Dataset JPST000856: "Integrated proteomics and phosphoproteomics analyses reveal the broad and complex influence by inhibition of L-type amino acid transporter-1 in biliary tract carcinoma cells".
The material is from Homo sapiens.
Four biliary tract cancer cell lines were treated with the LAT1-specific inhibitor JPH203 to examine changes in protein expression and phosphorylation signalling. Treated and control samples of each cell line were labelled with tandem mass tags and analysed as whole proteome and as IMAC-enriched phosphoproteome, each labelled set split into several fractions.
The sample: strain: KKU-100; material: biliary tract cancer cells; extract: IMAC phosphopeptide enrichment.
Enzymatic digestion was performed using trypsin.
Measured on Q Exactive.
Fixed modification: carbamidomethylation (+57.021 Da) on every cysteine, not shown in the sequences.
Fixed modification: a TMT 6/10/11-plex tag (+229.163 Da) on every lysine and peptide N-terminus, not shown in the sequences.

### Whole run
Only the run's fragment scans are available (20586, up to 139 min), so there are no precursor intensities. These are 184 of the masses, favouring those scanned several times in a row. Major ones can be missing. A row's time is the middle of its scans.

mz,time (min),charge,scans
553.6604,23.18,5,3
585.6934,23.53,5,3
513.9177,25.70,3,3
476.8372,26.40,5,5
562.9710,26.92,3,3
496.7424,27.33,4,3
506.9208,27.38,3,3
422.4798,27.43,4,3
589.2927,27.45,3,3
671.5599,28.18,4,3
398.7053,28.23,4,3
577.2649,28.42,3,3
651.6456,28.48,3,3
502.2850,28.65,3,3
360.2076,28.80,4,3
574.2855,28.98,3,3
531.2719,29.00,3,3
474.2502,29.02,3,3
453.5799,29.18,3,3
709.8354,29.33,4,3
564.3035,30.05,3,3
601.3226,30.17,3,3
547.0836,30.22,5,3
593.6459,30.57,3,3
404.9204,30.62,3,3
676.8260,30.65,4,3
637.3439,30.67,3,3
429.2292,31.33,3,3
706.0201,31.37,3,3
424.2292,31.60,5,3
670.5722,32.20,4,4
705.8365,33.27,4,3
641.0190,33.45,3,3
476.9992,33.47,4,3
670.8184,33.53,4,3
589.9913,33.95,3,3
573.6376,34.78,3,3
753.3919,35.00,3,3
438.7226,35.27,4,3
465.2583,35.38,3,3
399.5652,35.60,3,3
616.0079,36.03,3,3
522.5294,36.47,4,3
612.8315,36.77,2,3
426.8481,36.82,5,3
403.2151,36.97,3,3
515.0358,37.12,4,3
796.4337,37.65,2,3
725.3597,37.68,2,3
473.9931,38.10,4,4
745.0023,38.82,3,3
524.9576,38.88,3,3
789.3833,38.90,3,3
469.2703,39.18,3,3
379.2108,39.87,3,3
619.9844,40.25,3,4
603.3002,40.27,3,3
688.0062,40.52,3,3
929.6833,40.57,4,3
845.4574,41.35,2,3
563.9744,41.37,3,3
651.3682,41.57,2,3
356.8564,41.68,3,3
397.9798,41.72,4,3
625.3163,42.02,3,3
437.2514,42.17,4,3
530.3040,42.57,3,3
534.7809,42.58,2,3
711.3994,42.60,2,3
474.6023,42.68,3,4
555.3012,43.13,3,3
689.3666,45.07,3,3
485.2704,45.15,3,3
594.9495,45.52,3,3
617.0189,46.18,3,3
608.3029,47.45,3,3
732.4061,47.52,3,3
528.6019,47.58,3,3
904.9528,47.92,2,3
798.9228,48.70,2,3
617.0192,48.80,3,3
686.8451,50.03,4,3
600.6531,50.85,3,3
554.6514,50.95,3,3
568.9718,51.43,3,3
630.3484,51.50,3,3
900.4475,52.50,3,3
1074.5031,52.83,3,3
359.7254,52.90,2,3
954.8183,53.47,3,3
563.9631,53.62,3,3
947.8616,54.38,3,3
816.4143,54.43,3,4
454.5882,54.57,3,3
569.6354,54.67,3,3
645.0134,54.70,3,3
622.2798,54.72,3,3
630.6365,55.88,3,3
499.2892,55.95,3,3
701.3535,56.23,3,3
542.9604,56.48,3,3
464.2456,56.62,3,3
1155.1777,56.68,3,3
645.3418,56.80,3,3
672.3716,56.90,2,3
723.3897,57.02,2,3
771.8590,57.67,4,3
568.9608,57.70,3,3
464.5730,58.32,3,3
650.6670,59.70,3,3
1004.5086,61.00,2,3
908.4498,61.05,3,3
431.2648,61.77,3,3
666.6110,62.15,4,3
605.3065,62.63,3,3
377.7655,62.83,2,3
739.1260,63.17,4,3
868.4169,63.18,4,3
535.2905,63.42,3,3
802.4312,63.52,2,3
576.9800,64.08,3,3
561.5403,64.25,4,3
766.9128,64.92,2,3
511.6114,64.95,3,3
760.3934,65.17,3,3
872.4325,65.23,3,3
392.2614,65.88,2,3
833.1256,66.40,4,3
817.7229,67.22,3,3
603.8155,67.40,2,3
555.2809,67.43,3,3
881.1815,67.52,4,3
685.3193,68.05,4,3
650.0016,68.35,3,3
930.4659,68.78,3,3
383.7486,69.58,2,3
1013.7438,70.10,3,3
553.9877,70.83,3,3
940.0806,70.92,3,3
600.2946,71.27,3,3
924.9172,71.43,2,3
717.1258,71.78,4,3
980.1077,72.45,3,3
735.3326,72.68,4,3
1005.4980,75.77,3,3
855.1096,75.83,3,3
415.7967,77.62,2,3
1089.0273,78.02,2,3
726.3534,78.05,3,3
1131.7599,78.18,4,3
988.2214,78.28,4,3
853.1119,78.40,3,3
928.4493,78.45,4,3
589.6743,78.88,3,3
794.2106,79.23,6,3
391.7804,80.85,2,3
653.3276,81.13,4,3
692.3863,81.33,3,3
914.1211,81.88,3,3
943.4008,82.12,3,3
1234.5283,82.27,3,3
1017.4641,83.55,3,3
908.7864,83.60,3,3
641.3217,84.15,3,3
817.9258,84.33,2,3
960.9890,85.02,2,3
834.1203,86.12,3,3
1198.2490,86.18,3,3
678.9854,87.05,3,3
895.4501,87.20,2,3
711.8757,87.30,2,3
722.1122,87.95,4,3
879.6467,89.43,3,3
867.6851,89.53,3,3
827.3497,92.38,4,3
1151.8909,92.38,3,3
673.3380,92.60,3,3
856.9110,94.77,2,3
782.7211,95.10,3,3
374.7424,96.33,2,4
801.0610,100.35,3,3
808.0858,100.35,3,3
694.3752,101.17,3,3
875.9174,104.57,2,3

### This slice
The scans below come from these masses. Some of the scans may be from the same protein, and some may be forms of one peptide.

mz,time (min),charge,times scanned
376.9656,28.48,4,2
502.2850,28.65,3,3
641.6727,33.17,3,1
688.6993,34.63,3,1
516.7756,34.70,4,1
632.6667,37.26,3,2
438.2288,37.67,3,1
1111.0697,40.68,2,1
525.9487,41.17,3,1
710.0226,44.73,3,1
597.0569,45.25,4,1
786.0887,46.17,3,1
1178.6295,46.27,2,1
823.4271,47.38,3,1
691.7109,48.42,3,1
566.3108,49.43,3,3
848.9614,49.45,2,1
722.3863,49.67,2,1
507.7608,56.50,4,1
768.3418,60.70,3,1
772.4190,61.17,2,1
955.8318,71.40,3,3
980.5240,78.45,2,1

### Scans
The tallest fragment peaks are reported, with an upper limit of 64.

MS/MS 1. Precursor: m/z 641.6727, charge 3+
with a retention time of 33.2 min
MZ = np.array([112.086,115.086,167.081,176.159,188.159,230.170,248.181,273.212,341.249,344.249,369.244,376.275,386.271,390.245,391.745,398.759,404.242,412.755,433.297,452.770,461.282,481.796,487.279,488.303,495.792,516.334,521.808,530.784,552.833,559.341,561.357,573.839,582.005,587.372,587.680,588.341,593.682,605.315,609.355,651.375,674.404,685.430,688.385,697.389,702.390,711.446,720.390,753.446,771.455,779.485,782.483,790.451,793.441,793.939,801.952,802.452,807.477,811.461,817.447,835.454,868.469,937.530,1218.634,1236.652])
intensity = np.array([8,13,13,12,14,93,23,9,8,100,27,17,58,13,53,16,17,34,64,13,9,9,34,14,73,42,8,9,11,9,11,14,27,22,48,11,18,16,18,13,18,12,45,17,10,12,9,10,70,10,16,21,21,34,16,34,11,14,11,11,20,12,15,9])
Leading candidate: RPAGGRPS(ph)PSAM(ox)GK (confidence 99%)
From: La-related protein 4B (LARP4B, Q92615)
Marked peaks: imm(R-NH3) = 112.086, tag ion = 230.170, y1 = 376.275, b1 = 386.271, b6-NH3²⁺ = 404.242, b6²⁺ = 412.755, y2 = 433.297, b7-NH3²⁺ = 452.770, b7²⁺ = 461.282, b8-H3PO4²⁺ = 495.792, y3-CH4SO = 516.334, y4-CH4SO = 587.372, y4 = 651.375, y5-CH4SO = 674.404, y5-H2O = 720.390, y6-CH4SO = 771.455, b6-NH3 = 807.477, y6-H2O = 817.447, y6 = 835.454

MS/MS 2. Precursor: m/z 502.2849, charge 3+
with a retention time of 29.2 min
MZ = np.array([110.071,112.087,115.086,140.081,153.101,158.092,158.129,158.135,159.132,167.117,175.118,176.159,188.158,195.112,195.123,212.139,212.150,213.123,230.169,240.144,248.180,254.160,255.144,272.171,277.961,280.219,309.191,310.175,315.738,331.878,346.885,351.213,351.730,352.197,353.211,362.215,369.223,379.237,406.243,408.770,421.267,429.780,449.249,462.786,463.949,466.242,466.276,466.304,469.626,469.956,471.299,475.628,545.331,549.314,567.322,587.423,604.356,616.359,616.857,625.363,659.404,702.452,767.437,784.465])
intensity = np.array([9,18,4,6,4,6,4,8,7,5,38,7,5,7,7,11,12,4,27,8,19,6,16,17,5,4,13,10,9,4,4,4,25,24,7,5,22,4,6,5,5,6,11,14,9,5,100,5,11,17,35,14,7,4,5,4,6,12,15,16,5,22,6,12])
Leading candidate: KDRT(ph)PPPR (confidence 99%)
From: Putative ribosomal protein eS26-like (RPS26P11, Q5JNZ5) (or a close relative)
Marked peaks: imm(R-NH3) = 112.087, y1-NH3 = 158.092, internal PP-CO = 167.117, y1 = 175.118, internal PP = 195.112, tag ion = 230.169, y2-H2O = 254.160, y2-NH3 = 255.144, y2 = 272.171, y3-H2O = 351.213, b2²⁺ = 351.730, y3-NH3 = 352.197, y6-H3PO4²⁺ = 353.211, y3 = 369.223, b3-NH3²⁺ = 421.267, b3²⁺ = 429.780, y4-NH3 = 449.249, y4 = 466.276, parent-H3PO4³⁺ = 469.626, parent-H3PO4³⁺ M+1 = 469.956, b4-H3PO4²⁺ = 471.299, y5-H3PO4 = 549.314, b1 = 587.423, b2 = 702.452

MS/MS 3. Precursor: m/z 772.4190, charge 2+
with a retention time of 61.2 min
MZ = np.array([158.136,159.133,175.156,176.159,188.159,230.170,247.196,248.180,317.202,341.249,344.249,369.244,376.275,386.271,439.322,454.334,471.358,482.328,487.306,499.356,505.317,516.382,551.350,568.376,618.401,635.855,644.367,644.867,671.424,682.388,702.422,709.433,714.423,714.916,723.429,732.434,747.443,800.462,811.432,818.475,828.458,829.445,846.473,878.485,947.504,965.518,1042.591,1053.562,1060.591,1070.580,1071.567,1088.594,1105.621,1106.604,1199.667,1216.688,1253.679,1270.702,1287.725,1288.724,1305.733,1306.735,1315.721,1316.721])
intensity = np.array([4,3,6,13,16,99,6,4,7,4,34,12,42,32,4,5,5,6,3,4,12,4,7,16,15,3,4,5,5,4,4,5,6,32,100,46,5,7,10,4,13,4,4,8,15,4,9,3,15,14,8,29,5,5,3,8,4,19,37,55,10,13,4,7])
Leading candidate: RLS(ph)MEIEK (confidence 99%)
From: Merlin (NF2, P35240)
Marked peaks: tag ion = 230.170, y1 = 376.275, b1 = 386.271, a2 = 471.358, b2-NH3 = 482.328, y2-H2O = 487.306, b2 = 499.356, y2 = 505.317, b3-H3PO4 = 568.376, y3 = 618.401, parent-H3PO4²⁺ = 723.429, y4 = 747.443, b5-H3PO4 = 828.458, y5 = 878.485, y6-H3PO4 = 947.504, y7-H3PO4 = 1060.591, b7-H3PO4 = 1070.580

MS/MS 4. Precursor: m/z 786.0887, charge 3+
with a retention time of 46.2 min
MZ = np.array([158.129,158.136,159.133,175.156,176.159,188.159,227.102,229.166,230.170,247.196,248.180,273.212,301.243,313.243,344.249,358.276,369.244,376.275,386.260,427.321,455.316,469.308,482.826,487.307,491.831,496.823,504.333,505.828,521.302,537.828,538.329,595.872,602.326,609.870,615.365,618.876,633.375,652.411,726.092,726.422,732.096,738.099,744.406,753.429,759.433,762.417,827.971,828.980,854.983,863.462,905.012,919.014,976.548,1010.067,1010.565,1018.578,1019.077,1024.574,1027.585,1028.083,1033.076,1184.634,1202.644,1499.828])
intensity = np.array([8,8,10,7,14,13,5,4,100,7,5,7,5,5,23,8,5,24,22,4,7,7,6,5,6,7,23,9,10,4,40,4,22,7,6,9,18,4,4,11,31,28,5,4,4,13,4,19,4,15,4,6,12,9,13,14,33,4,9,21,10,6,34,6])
Leading candidate: RM(ox)S(ph)PKPELTEEQK (confidence 99%)
From: Centrin-2 (CETN2, P41208)
Marked peaks: tag ion = 230.170, a1 = 358.276, y1 = 376.275, b2-CH4SO = 469.308, y2-NH3 = 487.307, y2 = 504.333, b3-H3PO4 = 602.326, y3-H2O = 615.365, y3 = 633.375, y4-H2O = 744.406, parent-H3PO4³⁺ = 753.429, y4 = 762.417, y10²⁺ = 828.980, y5 = 863.462, y6 = 976.548, y8-H2O = 1184.634, y8 = 1202.644

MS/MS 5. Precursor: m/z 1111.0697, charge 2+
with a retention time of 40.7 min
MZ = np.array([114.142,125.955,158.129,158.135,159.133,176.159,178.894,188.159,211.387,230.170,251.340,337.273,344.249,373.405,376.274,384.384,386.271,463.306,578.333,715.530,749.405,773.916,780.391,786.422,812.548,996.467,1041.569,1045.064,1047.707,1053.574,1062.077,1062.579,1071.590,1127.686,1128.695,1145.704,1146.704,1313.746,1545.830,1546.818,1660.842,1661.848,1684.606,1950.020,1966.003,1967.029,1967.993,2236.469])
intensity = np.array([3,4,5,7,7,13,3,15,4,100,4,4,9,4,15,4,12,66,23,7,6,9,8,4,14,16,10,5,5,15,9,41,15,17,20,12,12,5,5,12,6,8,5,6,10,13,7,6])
Leading candidate: RKS(ph)LSDSESDDSK (confidence 70%); else RKSLS(ph)DSESDDSK (confidence 25%)
From: Chromobox protein homolog 3 (CBX3, Q13185)
Marked peaks under the best match: tag ion = 230.170, y1 = 376.274, b1 = 386.271, y2 = 463.306, y3 = 578.333, a2 = 715.530, y5 = 780.391, b3-H3PO4 = 812.548, y7 = 996.467, parent-H3PO4²⁺ = 1062.077, b6-H3PO4 = 1127.686, b6-H3PO4 M+1 = 1128.695, b10-H3PO4 = 1545.830, b11-H3PO4 = 1660.842, b11-H3PO4 M+1 = 1661.848

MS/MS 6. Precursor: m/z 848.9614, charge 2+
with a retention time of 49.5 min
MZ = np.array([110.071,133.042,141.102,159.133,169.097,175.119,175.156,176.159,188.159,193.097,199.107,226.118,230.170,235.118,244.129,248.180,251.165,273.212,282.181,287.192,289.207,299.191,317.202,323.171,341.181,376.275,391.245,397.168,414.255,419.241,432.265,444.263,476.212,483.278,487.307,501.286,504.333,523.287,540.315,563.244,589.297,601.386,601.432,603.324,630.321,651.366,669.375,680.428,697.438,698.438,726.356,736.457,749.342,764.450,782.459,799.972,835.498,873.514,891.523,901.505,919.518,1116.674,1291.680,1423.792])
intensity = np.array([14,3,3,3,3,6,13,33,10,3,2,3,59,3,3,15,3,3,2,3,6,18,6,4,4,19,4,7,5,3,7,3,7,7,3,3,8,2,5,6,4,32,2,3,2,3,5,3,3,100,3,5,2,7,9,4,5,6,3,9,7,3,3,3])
Leading candidate: S(ph)PSPALHPPQK (confidence 65%); else SPS(ph)PALHPPQK (confidence 30%)
From: 3'-5' RNA helicase YTHDC2 (YTHDC2, Q9H6S0)
Marked peaks under the best match: imm(H) = 110.071, internal PA-CO = 141.102, internal PA = 169.097, internal PQ = 226.118, tag ion = 230.170, internal HP = 235.118, internal PAL = 282.181, internal PPQ = 323.171, y1 = 376.275, b1 = 397.168, internal PALH = 419.241, b2-H2O = 476.212, b3-H3PO4 = 483.278, y2-NH3 = 487.307, y2 = 504.333, b3-H2O = 563.244, y3 = 601.386, internal PSPALH = 603.324, b5-H3PO4 = 651.366, y4-H2O = 680.428, y4 = 698.438, b5 = 749.342, b6-H3PO4 = 764.450, parent-H3PO4²⁺ = 799.972, y5 = 835.498, b7-H3PO4 = 901.505, y8 = 1116.674

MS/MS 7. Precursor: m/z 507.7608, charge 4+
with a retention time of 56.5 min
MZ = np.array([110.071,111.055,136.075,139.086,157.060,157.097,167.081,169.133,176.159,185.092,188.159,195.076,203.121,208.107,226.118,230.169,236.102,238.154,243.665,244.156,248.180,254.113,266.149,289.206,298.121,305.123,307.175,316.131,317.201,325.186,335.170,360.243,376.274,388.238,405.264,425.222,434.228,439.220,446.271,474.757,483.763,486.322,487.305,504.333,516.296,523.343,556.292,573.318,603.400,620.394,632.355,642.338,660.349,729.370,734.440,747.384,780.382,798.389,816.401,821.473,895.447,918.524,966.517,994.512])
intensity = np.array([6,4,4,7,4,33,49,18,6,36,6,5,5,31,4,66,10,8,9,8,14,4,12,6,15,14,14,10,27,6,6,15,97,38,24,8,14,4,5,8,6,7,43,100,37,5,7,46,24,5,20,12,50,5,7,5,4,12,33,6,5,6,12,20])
Leading candidate: SAQGSSS(ph)PVPSMVQK (confidence 95%)
From: Nuclear pore complex protein Nup214 (NUP214, P35658)
Marked peaks: internal PS-CO = 157.097, internal PS-H2O = 167.081, internal PS = 185.092, tag ion = 230.169, y2-NH3²⁺ = 244.156, a1 = 289.206, internal PSM-H2O = 298.121, internal PSM = 316.131, b1 = 317.201, a2 = 360.243, y1 = 376.274, b2 = 388.238, y2-H2O = 486.322, y2-NH3 = 487.305, y2 = 504.333, b3 = 516.296, b4-NH3 = 556.292, b4 = 573.318, y3 = 603.400, a5 = 632.355, b5-H2O = 642.338, b5 = 660.349, b6-H2O = 729.370, y4 = 734.440, b6 = 747.384, b7-H3PO4 = 816.401, y5 = 821.473, y6 = 918.524

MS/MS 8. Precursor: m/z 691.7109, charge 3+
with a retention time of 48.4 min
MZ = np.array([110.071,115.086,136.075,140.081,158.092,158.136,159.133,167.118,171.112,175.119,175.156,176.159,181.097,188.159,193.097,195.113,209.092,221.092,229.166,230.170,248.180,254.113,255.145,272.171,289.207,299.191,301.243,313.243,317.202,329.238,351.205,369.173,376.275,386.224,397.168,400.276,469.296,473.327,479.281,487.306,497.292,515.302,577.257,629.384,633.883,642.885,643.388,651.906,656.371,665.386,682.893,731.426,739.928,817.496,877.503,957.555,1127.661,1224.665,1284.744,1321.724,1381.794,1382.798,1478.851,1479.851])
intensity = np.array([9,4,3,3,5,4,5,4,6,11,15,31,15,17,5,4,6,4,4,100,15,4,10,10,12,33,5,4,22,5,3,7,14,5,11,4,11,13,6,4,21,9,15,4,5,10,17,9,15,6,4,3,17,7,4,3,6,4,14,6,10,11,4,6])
Leading candidate: S(ph)PTPPPSSKPSSIPR (confidence 90%); else SPT(ph)PPPSSKPSSIPR (confidence 10%)
From: Transcription factor SPT20 homolog (SUPT20H, Q8NEM7)
Marked peaks under the best match: y1-NH3 = 158.092, y1 = 175.119, tag ion = 230.170, y2-NH3 = 255.145, y2 = 272.171, a1 = 369.173, b1 = 397.168, b3-H3PO4 = 497.292, b3-H2O = 577.257, internal PSSK = 629.384, y6 = 656.371, y11-NH3²⁺ = 682.893, y12²⁺ = 739.928, y10 = 1284.744, y11 = 1381.794, y11 M+1 = 1382.798, y12 = 1478.851, y12 M+1 = 1479.851

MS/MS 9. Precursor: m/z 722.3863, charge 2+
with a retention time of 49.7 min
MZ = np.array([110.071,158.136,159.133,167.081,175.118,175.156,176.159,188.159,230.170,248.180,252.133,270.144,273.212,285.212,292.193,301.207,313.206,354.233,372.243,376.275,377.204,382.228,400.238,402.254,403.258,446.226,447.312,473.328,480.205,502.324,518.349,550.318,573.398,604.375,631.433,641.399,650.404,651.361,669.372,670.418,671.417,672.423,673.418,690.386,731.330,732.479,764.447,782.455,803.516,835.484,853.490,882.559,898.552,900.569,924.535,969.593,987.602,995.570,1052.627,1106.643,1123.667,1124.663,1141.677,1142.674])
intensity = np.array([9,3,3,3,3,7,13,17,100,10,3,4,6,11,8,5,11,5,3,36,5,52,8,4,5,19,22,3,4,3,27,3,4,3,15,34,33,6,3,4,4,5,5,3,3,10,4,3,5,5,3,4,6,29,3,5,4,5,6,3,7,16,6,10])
Leading candidate: M(ox)S(ph)PATIAAK (confidence 99%)
From: Protein MTSS 2 (MTSS2, Q765P7)
Marked peaks: tag ion = 230.170, internal PAT-H2O = 252.133, internal PAT = 270.144, y1 = 376.275, b1 = 377.204, b2-H3PO4 = 446.226, y2 = 447.312, b2-CH4SO = 480.205, y3 = 518.349, y4 = 631.433, parent-CH4SO²⁺ = 690.386, y5 = 732.479, y6 = 803.516, y7-H2O = 882.559, y7 = 900.569, y8-H3PO4 = 969.593

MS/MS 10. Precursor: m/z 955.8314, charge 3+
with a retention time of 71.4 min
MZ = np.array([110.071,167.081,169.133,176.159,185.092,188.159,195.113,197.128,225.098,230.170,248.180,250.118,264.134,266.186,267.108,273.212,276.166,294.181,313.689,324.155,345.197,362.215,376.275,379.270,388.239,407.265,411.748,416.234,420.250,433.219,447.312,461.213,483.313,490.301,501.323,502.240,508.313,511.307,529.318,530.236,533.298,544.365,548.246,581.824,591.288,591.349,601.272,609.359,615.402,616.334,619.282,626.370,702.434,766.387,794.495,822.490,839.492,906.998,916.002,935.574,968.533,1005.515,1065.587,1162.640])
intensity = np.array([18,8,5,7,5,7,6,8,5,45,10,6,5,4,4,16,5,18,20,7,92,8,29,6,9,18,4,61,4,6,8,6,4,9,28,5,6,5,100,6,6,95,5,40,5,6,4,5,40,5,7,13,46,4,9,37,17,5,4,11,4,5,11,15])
Leading candidate: not identified

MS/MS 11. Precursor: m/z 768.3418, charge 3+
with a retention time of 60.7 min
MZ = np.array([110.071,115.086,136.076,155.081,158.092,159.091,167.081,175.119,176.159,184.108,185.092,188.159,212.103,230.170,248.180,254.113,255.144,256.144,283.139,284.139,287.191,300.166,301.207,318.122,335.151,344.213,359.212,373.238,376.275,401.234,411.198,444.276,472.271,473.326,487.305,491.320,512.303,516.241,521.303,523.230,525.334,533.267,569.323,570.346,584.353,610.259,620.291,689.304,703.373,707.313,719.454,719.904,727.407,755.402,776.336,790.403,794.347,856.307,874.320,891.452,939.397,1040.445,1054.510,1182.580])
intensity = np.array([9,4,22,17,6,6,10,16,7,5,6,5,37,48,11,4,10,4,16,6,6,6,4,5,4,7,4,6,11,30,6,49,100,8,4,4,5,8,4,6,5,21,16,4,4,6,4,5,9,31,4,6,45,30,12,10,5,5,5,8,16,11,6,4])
Leading candidate: GGGAPWPGGAQTYS(ph)PSSTCR (confidence 98%)
From: Protein MTSS 2 (MTSS2, Q765P7)
Marked peaks: imm(Y) = 136.076, internal PG = 155.081, y1-NH3 = 158.092, imm(W) = 159.091, internal PS-H2O = 167.081, y1 = 175.119, internal PS = 185.092, internal PGG = 212.103, tag ion = 230.170, internal PW-CO = 256.144, internal GGAP = 283.139, internal PW = 284.139, b1 = 287.191, y2-NH3 = 318.122, y2 = 335.151, b2 = 344.213, a3 = 373.238, b3 = 401.234, internal PGGAQ = 411.198, a4 = 444.276, b4 = 472.271, y4 = 523.230, b5 = 569.323, y5 = 610.259, y6-H2O = 689.304, y6 = 707.313, a6 = 727.407, b6 = 755.402, y7-H3PO4 = 776.336, y7-H2O = 856.307, y8-H3PO4 = 939.397, y9-H3PO4 = 1040.445

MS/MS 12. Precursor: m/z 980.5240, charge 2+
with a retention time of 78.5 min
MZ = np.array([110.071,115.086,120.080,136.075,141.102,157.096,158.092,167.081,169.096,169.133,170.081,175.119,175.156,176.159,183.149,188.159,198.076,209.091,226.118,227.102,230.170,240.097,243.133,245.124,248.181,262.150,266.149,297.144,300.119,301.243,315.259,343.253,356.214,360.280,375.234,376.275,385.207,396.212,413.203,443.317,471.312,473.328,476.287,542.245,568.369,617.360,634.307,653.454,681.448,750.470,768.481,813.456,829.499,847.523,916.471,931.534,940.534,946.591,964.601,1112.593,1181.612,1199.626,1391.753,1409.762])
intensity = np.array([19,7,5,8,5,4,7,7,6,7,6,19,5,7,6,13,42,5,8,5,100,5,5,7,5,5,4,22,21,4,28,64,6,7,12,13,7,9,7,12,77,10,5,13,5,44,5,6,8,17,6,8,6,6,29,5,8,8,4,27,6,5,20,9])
Leading candidate: LQPLS(ph)PVPSDIEISR (confidence 99%)
From: Monofunctional C1-tetrahydrofolate synthase, mitochondrial (MTHFD1L, Q6UB35)
Marked peaks: y1-NH3 = 158.092, y1 = 175.119, internal QP = 226.118, tag ion = 230.170, internal IE = 243.133, y2-NH3 = 245.124, y2 = 262.150, internal PSD = 300.119, a1 = 315.259, b1 = 343.253, y3 = 375.234, internal PSDI = 413.203, a2 = 443.317, b2 = 471.312, internal PSDIE = 542.245, b3 = 568.369, y5 = 617.360, a4 = 653.454, b4 = 681.448, b5-H3PO4 = 750.470, b6-H3PO4 = 847.523, y8 = 916.471, parent-H3PO4²⁺ = 931.534, b7-H3PO4 = 946.591, y10 = 1112.593, y11-H3PO4 = 1181.612, y13-H3PO4 = 1391.753

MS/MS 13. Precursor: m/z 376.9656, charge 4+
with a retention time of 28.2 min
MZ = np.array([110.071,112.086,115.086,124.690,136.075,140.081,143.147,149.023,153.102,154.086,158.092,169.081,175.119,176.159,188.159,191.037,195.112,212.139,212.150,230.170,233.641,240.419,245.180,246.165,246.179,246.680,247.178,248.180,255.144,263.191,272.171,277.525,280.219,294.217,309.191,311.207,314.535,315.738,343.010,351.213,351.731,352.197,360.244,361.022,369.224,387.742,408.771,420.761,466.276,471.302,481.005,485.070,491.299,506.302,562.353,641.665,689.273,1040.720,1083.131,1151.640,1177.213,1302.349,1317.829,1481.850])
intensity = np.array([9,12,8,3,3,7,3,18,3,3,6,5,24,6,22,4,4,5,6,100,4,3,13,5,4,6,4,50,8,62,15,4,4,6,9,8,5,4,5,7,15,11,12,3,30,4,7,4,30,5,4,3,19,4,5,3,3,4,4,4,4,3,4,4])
The same neutral mass as scan 2, in a different charge state. Shared peaks include scan 2's b2²⁺, y1, y2, y3 and y4.
Leading candidate: KDRT(ph)PPPR (confidence 99%)
From: Putative ribosomal protein eS26-like (RPS26P11, Q5JNZ5) (or a close relative)
Marked peaks: imm(R-NH3) = 112.086, y1-NH3 = 158.092, y1 = 175.119, tag ion = 230.170, y4²⁺ = 233.641, y2-NH3 = 255.144, y2 = 272.171, b1²⁺ = 294.217, y3-H2O = 351.213, b2²⁺ = 351.731, y3-NH3 = 352.197, y3 = 369.224, y4 = 466.276, b4-H3PO4²⁺ = 471.302

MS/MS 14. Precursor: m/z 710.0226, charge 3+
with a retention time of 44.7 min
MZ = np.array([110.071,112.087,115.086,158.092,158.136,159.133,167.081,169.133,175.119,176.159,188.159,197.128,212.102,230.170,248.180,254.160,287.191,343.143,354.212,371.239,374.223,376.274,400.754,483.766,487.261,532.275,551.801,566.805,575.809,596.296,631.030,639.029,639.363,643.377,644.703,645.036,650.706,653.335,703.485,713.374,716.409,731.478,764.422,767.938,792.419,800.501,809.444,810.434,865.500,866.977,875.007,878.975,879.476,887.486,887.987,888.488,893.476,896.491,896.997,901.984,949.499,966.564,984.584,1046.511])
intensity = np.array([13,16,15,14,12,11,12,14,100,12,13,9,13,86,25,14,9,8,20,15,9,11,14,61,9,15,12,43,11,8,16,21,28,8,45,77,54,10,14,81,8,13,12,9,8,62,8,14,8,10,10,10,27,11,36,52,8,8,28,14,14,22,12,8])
Leading candidate: GSKS(ph)PS(ph)PRPNMPVR (confidence 99%)
From: 3'-5' RNA helicase YTHDC2 (YTHDC2, Q9H6S0)
Marked peaks: imm(R-NH3) = 112.087, y1-NH3 = 158.092, y1 = 175.119, tag ion = 230.170, b1 = 287.191, internal PNM = 343.143, y3-NH3 = 354.212, y3 = 371.239, b2 = 374.223, b4-H3PO4²⁺ = 400.754, y8²⁺ = 483.766, y10-H3PO4²⁺ = 566.805, internal PRPNM = 596.296, a3 = 703.485, y6 = 713.374, b3 = 731.478, b4-H3PO4 = 800.501, y8-NH3 = 949.499

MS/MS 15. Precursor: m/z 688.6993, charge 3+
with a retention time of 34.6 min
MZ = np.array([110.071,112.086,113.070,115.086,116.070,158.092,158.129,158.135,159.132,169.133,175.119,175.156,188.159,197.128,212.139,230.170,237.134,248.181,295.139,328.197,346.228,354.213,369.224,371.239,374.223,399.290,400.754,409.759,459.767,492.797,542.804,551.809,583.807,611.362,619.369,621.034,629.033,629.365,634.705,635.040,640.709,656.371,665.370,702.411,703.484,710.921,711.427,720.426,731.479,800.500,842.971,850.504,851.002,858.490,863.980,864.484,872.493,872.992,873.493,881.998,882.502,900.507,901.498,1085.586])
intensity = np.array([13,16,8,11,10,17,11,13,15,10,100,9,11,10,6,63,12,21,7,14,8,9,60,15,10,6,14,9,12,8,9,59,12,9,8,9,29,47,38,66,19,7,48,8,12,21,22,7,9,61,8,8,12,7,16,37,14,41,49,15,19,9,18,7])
Against scan 14, this peptide measures about 63.97 Da lighter. Recurring here: scan 14's b2, b3, y1 and y3.
Leading candidate: GSKS(ph)PSPRPNM(ox)PVR (confidence 95%); else GSKSPS(ph)PRPNM(ox)PVR (confidence 5%)
From: 3'-5' RNA helicase YTHDC2 (YTHDC2, Q9H6S0)
Marked peaks under the best match: imm(R-NH3) = 112.086, y1-NH3 = 158.092, y1 = 175.119, tag ion = 230.170, a2 = 346.228, y3-NH3 = 354.213, y3 = 371.239, b2 = 374.223, b4-H3PO4²⁺ = 400.754, b6-H3PO4²⁺ = 492.797, y10-CH4SO²⁺ = 551.809, y10²⁺ = 583.807, b8-H3PO4²⁺ = 619.369, y6-CH4SO = 665.370, a3 = 703.484, b3 = 731.479, b4-H3PO4 = 800.500

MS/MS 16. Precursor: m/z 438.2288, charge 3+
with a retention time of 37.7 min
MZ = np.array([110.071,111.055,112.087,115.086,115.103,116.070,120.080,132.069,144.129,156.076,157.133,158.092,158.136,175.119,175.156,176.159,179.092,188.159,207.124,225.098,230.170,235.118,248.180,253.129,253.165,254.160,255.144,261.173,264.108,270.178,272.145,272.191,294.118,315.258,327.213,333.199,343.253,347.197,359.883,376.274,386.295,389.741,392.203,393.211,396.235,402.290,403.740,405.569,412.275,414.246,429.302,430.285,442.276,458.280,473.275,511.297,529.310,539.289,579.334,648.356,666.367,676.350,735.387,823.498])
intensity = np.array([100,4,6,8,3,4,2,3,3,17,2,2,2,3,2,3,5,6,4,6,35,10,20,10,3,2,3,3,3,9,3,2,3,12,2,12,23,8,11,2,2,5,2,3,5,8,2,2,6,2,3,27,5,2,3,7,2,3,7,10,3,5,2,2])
Leading candidate: LSHS(ph)GLRPH (confidence 95%)
From: Zinc finger protein 579 (ZNF579, Q8NAF0)
Marked peaks: imm(H) = 110.071, imm(R-NH3) = 112.087, y1 = 156.076, internal SH = 225.098, tag ion = 230.170, y2-H2O = 235.118, y2 = 253.129, internal RP = 254.160, a1 = 315.258, internal GLR = 327.213, b1 = 343.253, b5-H3PO4²⁺ = 347.197, y3-NH3 = 392.203, y7-H3PO4²⁺ = 393.211, a2 = 402.290, b6-H3PO4²⁺ = 403.740, parent-H3PO4³⁺ = 405.569, b2-H2O = 412.275, b2 = 430.285, y5 = 579.334, y6-H3PO4 = 648.356

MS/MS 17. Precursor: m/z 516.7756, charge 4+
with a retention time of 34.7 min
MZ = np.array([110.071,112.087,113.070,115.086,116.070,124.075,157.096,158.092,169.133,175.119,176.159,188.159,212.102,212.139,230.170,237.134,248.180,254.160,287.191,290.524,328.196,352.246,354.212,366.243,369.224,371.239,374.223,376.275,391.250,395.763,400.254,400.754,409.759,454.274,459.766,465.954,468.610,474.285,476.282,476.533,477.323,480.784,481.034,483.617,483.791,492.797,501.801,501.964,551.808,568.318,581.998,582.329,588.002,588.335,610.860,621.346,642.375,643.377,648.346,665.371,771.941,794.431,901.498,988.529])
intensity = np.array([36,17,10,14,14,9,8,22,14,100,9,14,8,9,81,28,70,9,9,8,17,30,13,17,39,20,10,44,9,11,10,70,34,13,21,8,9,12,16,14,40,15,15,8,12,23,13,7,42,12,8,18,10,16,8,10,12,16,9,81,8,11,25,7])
The same neutral mass as scan 15, at another charge and at about the same time. A modification may sit on another residue here, which would move the fragments between the two sites. Shared peaks include that scan's b2, y1 and y3.
Leading candidate: GSKSPS(ph)PRPNM(ox)PVR (confidence 55%); else GSKS(ph)PSPRPNM(ox)PVR (confidence 45%)
From: 3'-5' RNA helicase YTHDC2 (YTHDC2, Q9H6S0)
Marked peaks under the best match: imm(R-NH3) = 112.087, y1-NH3 = 158.092, y1 = 175.119, tag ion = 230.170, b1 = 287.191, y3-NH3 = 354.212, b3²⁺ = 366.243, y3 = 371.239, b2 = 374.223, b4-H2O²⁺ = 400.754, b4²⁺ = 409.759, y4-CH4SO = 454.274, b6-H3PO4²⁺ = 492.797, y5-CH4SO = 568.318, y6-CH4SO = 665.371

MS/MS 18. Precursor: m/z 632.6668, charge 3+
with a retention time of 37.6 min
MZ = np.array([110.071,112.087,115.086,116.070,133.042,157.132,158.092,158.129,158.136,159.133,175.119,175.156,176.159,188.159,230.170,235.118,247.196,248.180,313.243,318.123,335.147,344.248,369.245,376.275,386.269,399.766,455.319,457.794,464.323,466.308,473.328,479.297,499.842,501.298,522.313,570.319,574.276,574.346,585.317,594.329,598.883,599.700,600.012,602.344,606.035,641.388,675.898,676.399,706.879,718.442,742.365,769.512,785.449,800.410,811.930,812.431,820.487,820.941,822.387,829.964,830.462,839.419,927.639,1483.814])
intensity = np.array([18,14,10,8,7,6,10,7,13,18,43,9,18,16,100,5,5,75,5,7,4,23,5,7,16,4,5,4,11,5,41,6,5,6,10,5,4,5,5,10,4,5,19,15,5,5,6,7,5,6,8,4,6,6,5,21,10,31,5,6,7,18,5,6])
Leading candidate: RSEKPPAGS(ph)ICR (confidence 99%)
From: Ribosomal RNA processing protein 1 homolog A (RRP1, P56182)
Marked peaks: imm(R-NH3) = 112.087, imm(C(cam)) = 133.042, y1-NH3 = 158.092, y1 = 175.119, tag ion = 230.170, y2-NH3 = 318.123, y2 = 335.147, b1 = 386.269, y5-H3PO4 = 574.276, a3 = 574.346, b3-NH3 = 585.317, parent-H3PO4³⁺ = 600.012, b3 = 602.344, b8²⁺ = 641.388, b9-H3PO4²⁺ = 675.898, b9-H3PO4²⁺ M+1 = 676.399, y11-H3PO4²⁺ = 706.879, y7-H3PO4 = 742.365, y8-H3PO4 = 839.419

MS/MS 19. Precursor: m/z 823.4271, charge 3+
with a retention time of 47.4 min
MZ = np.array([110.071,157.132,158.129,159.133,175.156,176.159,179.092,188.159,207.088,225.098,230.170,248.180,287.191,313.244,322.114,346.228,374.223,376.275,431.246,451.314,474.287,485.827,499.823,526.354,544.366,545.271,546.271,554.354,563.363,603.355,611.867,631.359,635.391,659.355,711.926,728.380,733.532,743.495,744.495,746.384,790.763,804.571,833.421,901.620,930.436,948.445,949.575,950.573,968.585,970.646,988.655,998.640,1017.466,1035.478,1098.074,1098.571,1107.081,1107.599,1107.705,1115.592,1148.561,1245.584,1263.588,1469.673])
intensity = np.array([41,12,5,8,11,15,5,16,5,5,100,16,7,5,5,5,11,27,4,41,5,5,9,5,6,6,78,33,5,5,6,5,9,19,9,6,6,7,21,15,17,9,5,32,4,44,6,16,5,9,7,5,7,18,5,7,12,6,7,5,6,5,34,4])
Leading candidate: GSGDISSDSIDHS(ph)PAKK (confidence 99%)
From: Histone-lysine N-methyltransferase SUV39H2 (SUV39H2, Q9H5I1)
Marked peaks: imm(H) = 110.071, tag ion = 230.170, b1 = 287.191, a2 = 346.228, b2 = 374.223, y1 = 376.275, b3 = 431.246, y4²⁺ = 451.314, y5-H3PO4²⁺ = 485.827, internal PAK = 526.354, b4 = 546.271, y6-H3PO4²⁺ = 554.354, y7-H3PO4²⁺ = 611.867, a5 = 631.359, b5 = 659.355, y9-H3PO4²⁺ = 711.926, b6-H2O = 728.380, y2 = 733.532, b6 = 746.384, parent-H3PO4³⁺ = 790.763, y3 = 804.571, b7 = 833.421, y4 = 901.620, b8-H2O = 930.436, b8 = 948.445, y5-H3PO4 = 970.646, b9-H2O = 1017.466, b9 = 1035.478, y6-H3PO4 = 1107.705, b10 = 1148.561, b11-H2O = 1245.584, b11 = 1263.588, b13-H3PO4 = 1469.673

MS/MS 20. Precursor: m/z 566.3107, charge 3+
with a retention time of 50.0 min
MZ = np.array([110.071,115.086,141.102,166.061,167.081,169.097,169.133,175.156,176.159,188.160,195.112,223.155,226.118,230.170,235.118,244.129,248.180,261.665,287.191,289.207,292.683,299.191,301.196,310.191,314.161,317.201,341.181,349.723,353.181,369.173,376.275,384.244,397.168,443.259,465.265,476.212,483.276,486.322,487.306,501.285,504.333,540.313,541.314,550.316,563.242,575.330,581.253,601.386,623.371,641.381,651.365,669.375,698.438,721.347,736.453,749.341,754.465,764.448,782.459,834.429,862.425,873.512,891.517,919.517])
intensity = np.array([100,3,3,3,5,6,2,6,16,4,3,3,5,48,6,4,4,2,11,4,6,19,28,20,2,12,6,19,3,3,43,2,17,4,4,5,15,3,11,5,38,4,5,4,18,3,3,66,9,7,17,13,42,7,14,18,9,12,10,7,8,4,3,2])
Leading candidate: S(ph)PSPALHPPQK (confidence 95%)
From: 3'-5' RNA helicase YTHDC2 (YTHDC2, Q9H6S0)
Marked peaks: imm(H) = 110.071, internal PA-CO = 141.102, internal PA = 169.097, internal PP = 195.112, internal PQ = 226.118, tag ion = 230.170, internal HP = 235.118, y3-NH3²⁺ = 292.683, y3²⁺ = 301.196, y4²⁺ = 349.723, internal PSPA = 353.181, a1 = 369.173, y1 = 376.275, b1 = 397.168, b2-H2O = 476.212, b3-H3PO4 = 483.276, y2-H2O = 486.322, y2-NH3 = 487.306, y2 = 504.333, b3-H2O = 563.242, b3 = 581.253, y3 = 601.386, b5-H3PO4 = 651.365, y4 = 698.438, a5 = 721.347, b5 = 749.341, b6-H3PO4 = 764.448, a6 = 834.429, b6 = 862.425

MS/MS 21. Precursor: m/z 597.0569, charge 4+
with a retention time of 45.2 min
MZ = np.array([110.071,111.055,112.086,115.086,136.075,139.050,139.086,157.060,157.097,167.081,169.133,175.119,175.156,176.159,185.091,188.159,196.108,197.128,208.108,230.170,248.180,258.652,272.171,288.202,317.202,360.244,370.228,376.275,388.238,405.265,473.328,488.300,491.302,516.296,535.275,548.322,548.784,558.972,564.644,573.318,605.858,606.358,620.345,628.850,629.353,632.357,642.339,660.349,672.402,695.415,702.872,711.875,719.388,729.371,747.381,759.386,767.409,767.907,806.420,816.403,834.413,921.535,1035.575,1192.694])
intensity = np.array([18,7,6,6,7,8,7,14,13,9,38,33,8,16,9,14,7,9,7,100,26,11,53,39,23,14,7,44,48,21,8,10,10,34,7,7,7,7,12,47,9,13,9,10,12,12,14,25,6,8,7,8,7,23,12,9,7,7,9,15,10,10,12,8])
Leading candidate: SAQGSSSPVPSM(ox)VQKS(ph)PR at M+1 (confidence 95%)
From: Nuclear pore complex protein Nup214 (NUP214, P35658)
Marked peaks: imm(R-NH3) = 112.086, y1 = 175.119, tag ion = 230.170, y2 = 272.171, b1 = 317.202, a2 = 360.244, b2-H2O = 370.228, b2 = 388.238, a3 = 488.300, b3 = 516.296, b4 = 573.318, y9-H3PO4²⁺ = 628.850, y9-H3PO4²⁺ M+1 = 629.353, a5 = 632.357, b5-H2O = 642.339, b5 = 660.349, a6 = 719.388, b6-H2O = 729.371, b6 = 747.381, a7 = 806.420, b7-H2O = 816.403, b7 = 834.413

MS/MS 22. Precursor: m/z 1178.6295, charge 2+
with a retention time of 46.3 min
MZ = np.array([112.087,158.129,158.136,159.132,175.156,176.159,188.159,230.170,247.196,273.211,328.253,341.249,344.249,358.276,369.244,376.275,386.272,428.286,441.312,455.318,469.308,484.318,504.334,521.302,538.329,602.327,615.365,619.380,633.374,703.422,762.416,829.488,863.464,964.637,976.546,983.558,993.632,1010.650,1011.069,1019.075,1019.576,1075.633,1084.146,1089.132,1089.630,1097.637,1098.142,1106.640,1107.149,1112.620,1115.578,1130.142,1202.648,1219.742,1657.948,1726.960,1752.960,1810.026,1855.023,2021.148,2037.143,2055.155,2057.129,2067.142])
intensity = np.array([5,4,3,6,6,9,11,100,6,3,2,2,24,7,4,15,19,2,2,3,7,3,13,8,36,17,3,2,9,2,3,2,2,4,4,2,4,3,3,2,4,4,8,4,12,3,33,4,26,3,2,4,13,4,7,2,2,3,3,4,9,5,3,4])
Same neutral mass as scan 4, in a different charge state and at about the same time. The peaks in common include scan 4's y1, y2, y3, y4, y5, y6 and y8.
Leading candidate: RM(ox)S(ph)PKPELTEEQK (confidence 99%)
From: Centrin-2 (CETN2, P41208)
Marked peaks: imm(R-NH3) = 112.087, tag ion = 230.170, a1 = 358.276, y1 = 376.275, b1 = 386.272, b2-CH4SO = 469.308, y2 = 504.334, b3-H3PO4 = 602.327, y3-H2O = 615.365, y3 = 633.374, y4 = 762.416, y5 = 863.464, y6 = 976.546, y8 = 1202.648

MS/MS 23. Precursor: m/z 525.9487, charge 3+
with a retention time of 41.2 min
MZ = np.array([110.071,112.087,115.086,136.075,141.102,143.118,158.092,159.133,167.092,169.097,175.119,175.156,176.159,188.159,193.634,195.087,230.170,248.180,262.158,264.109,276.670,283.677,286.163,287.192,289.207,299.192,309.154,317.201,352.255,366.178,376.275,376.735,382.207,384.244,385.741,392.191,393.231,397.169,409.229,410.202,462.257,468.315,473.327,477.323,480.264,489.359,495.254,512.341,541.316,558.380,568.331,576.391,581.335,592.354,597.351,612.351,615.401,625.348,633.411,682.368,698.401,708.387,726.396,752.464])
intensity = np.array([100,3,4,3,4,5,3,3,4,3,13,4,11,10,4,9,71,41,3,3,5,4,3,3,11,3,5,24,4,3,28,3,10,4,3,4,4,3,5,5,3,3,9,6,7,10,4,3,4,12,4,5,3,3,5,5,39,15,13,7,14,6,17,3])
Leading candidate: SPPGGTHGS(ph)LK (confidence 95%)
From: Adhesion G protein-coupled receptor L1 (ADGRL1, O94910)
Marked peaks: imm(H) = 110.071, internal HG-CO = 167.092, internal HG = 195.087, tag ion = 230.170, a1 = 289.207, internal PPGG = 309.154, b1 = 317.201, y1 = 376.275, y5-H3PO4²⁺ = 376.735, internal PPGGT = 410.202, y2 = 489.359, b9-H3PO4²⁺ = 495.254, y3-H3PO4 = 558.380, b4 = 568.331, y10-H3PO4²⁺ = 581.335, a5 = 597.351, y4-H3PO4 = 615.401, b5 = 625.348, a6 = 698.401, b6-H2O = 708.387, b6 = 726.396, y5-H3PO4 = 752.464

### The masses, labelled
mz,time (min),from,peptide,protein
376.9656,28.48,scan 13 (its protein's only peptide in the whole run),KDRT(ph)PPPR,RPS26P11 (or a close relative) (rests on one peptide)
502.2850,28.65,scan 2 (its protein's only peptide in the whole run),KDRT(ph)PPPR,RPS26P11 (or a close relative) (rests on one peptide)
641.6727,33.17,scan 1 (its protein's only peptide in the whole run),RPAGGRPS(ph)PSAM(ox)GK,LARP4B (rests on one peptide)
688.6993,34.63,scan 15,GSKS(ph)PSPRPNM(ox)PVR (site uncertain),YTHDC2
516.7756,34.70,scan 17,GSKSPS(ph)PRPNM(ox)PVR (site uncertain),YTHDC2
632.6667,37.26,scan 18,RSEKPPAGS(ph)ICR,RRP1
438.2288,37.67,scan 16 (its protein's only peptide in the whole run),LSHS(ph)GLRPH,ZNF579 (rests on one peptide)
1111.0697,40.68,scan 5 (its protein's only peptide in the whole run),RKS(ph)LSDSESDDSK (site uncertain),CBX3 (rests on one peptide)
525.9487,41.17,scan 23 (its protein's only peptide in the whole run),SPPGGTHGS(ph)LK,ADGRL1 (rests on one peptide)
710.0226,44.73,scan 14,GSKS(ph)PS(ph)PRPNMPVR,YTHDC2
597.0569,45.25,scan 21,SAQGSSSPVPSM(ox)VQKS(ph)PR at M+1,NUP214
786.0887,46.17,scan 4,RM(ox)S(ph)PKPELTEEQK,CETN2
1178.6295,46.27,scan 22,RM(ox)S(ph)PKPELTEEQK,CETN2
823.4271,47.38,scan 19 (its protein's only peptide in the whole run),GSGDISSDSIDHS(ph)PAKK,SUV39H2 (rests on one peptide)
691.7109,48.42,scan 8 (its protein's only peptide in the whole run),S(ph)PTPPPSSKPSSIPR (site uncertain),SUPT20H (rests on one peptide)
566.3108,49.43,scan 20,S(ph)PSPALHPPQK,YTHDC2
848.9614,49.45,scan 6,S(ph)PSPALHPPQK (site uncertain),YTHDC2
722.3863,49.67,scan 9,M(ox)S(ph)PATIAAK,MTSS2
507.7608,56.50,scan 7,SAQGSSS(ph)PVPSMVQK,NUP214
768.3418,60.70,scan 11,GGGAPWPGGAQTYS(ph)PSSTCR,MTSS2
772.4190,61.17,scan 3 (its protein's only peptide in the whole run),RLS(ph)MEIEK,NF2 (rests on one peptide)
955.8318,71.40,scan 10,unlabelled,-
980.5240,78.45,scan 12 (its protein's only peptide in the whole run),LQPLS(ph)PVPSDIEISR,MTHFD1L (rests on one peptide)

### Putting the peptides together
- Scans 6, 14, 15, 17 and 20: 2 peptides of 3'-5' RNA helicase YTHDC2 (YTHDC2, Q9H6S0). These scans cover residues 1221-1231 and 1276-1289 of its 1430 residues.
- Scans 7 and 21: 2 peptides of Nuclear pore complex protein Nup214 (NUP214, P35658). These scans cover residues 651-668 of its 2090 residues.
- Scans 9 and 11: 2 peptides of Protein MTSS 2 (MTSS2, Q765P7). These scans cover residues 287-306 and 427-435 of its 747 residues.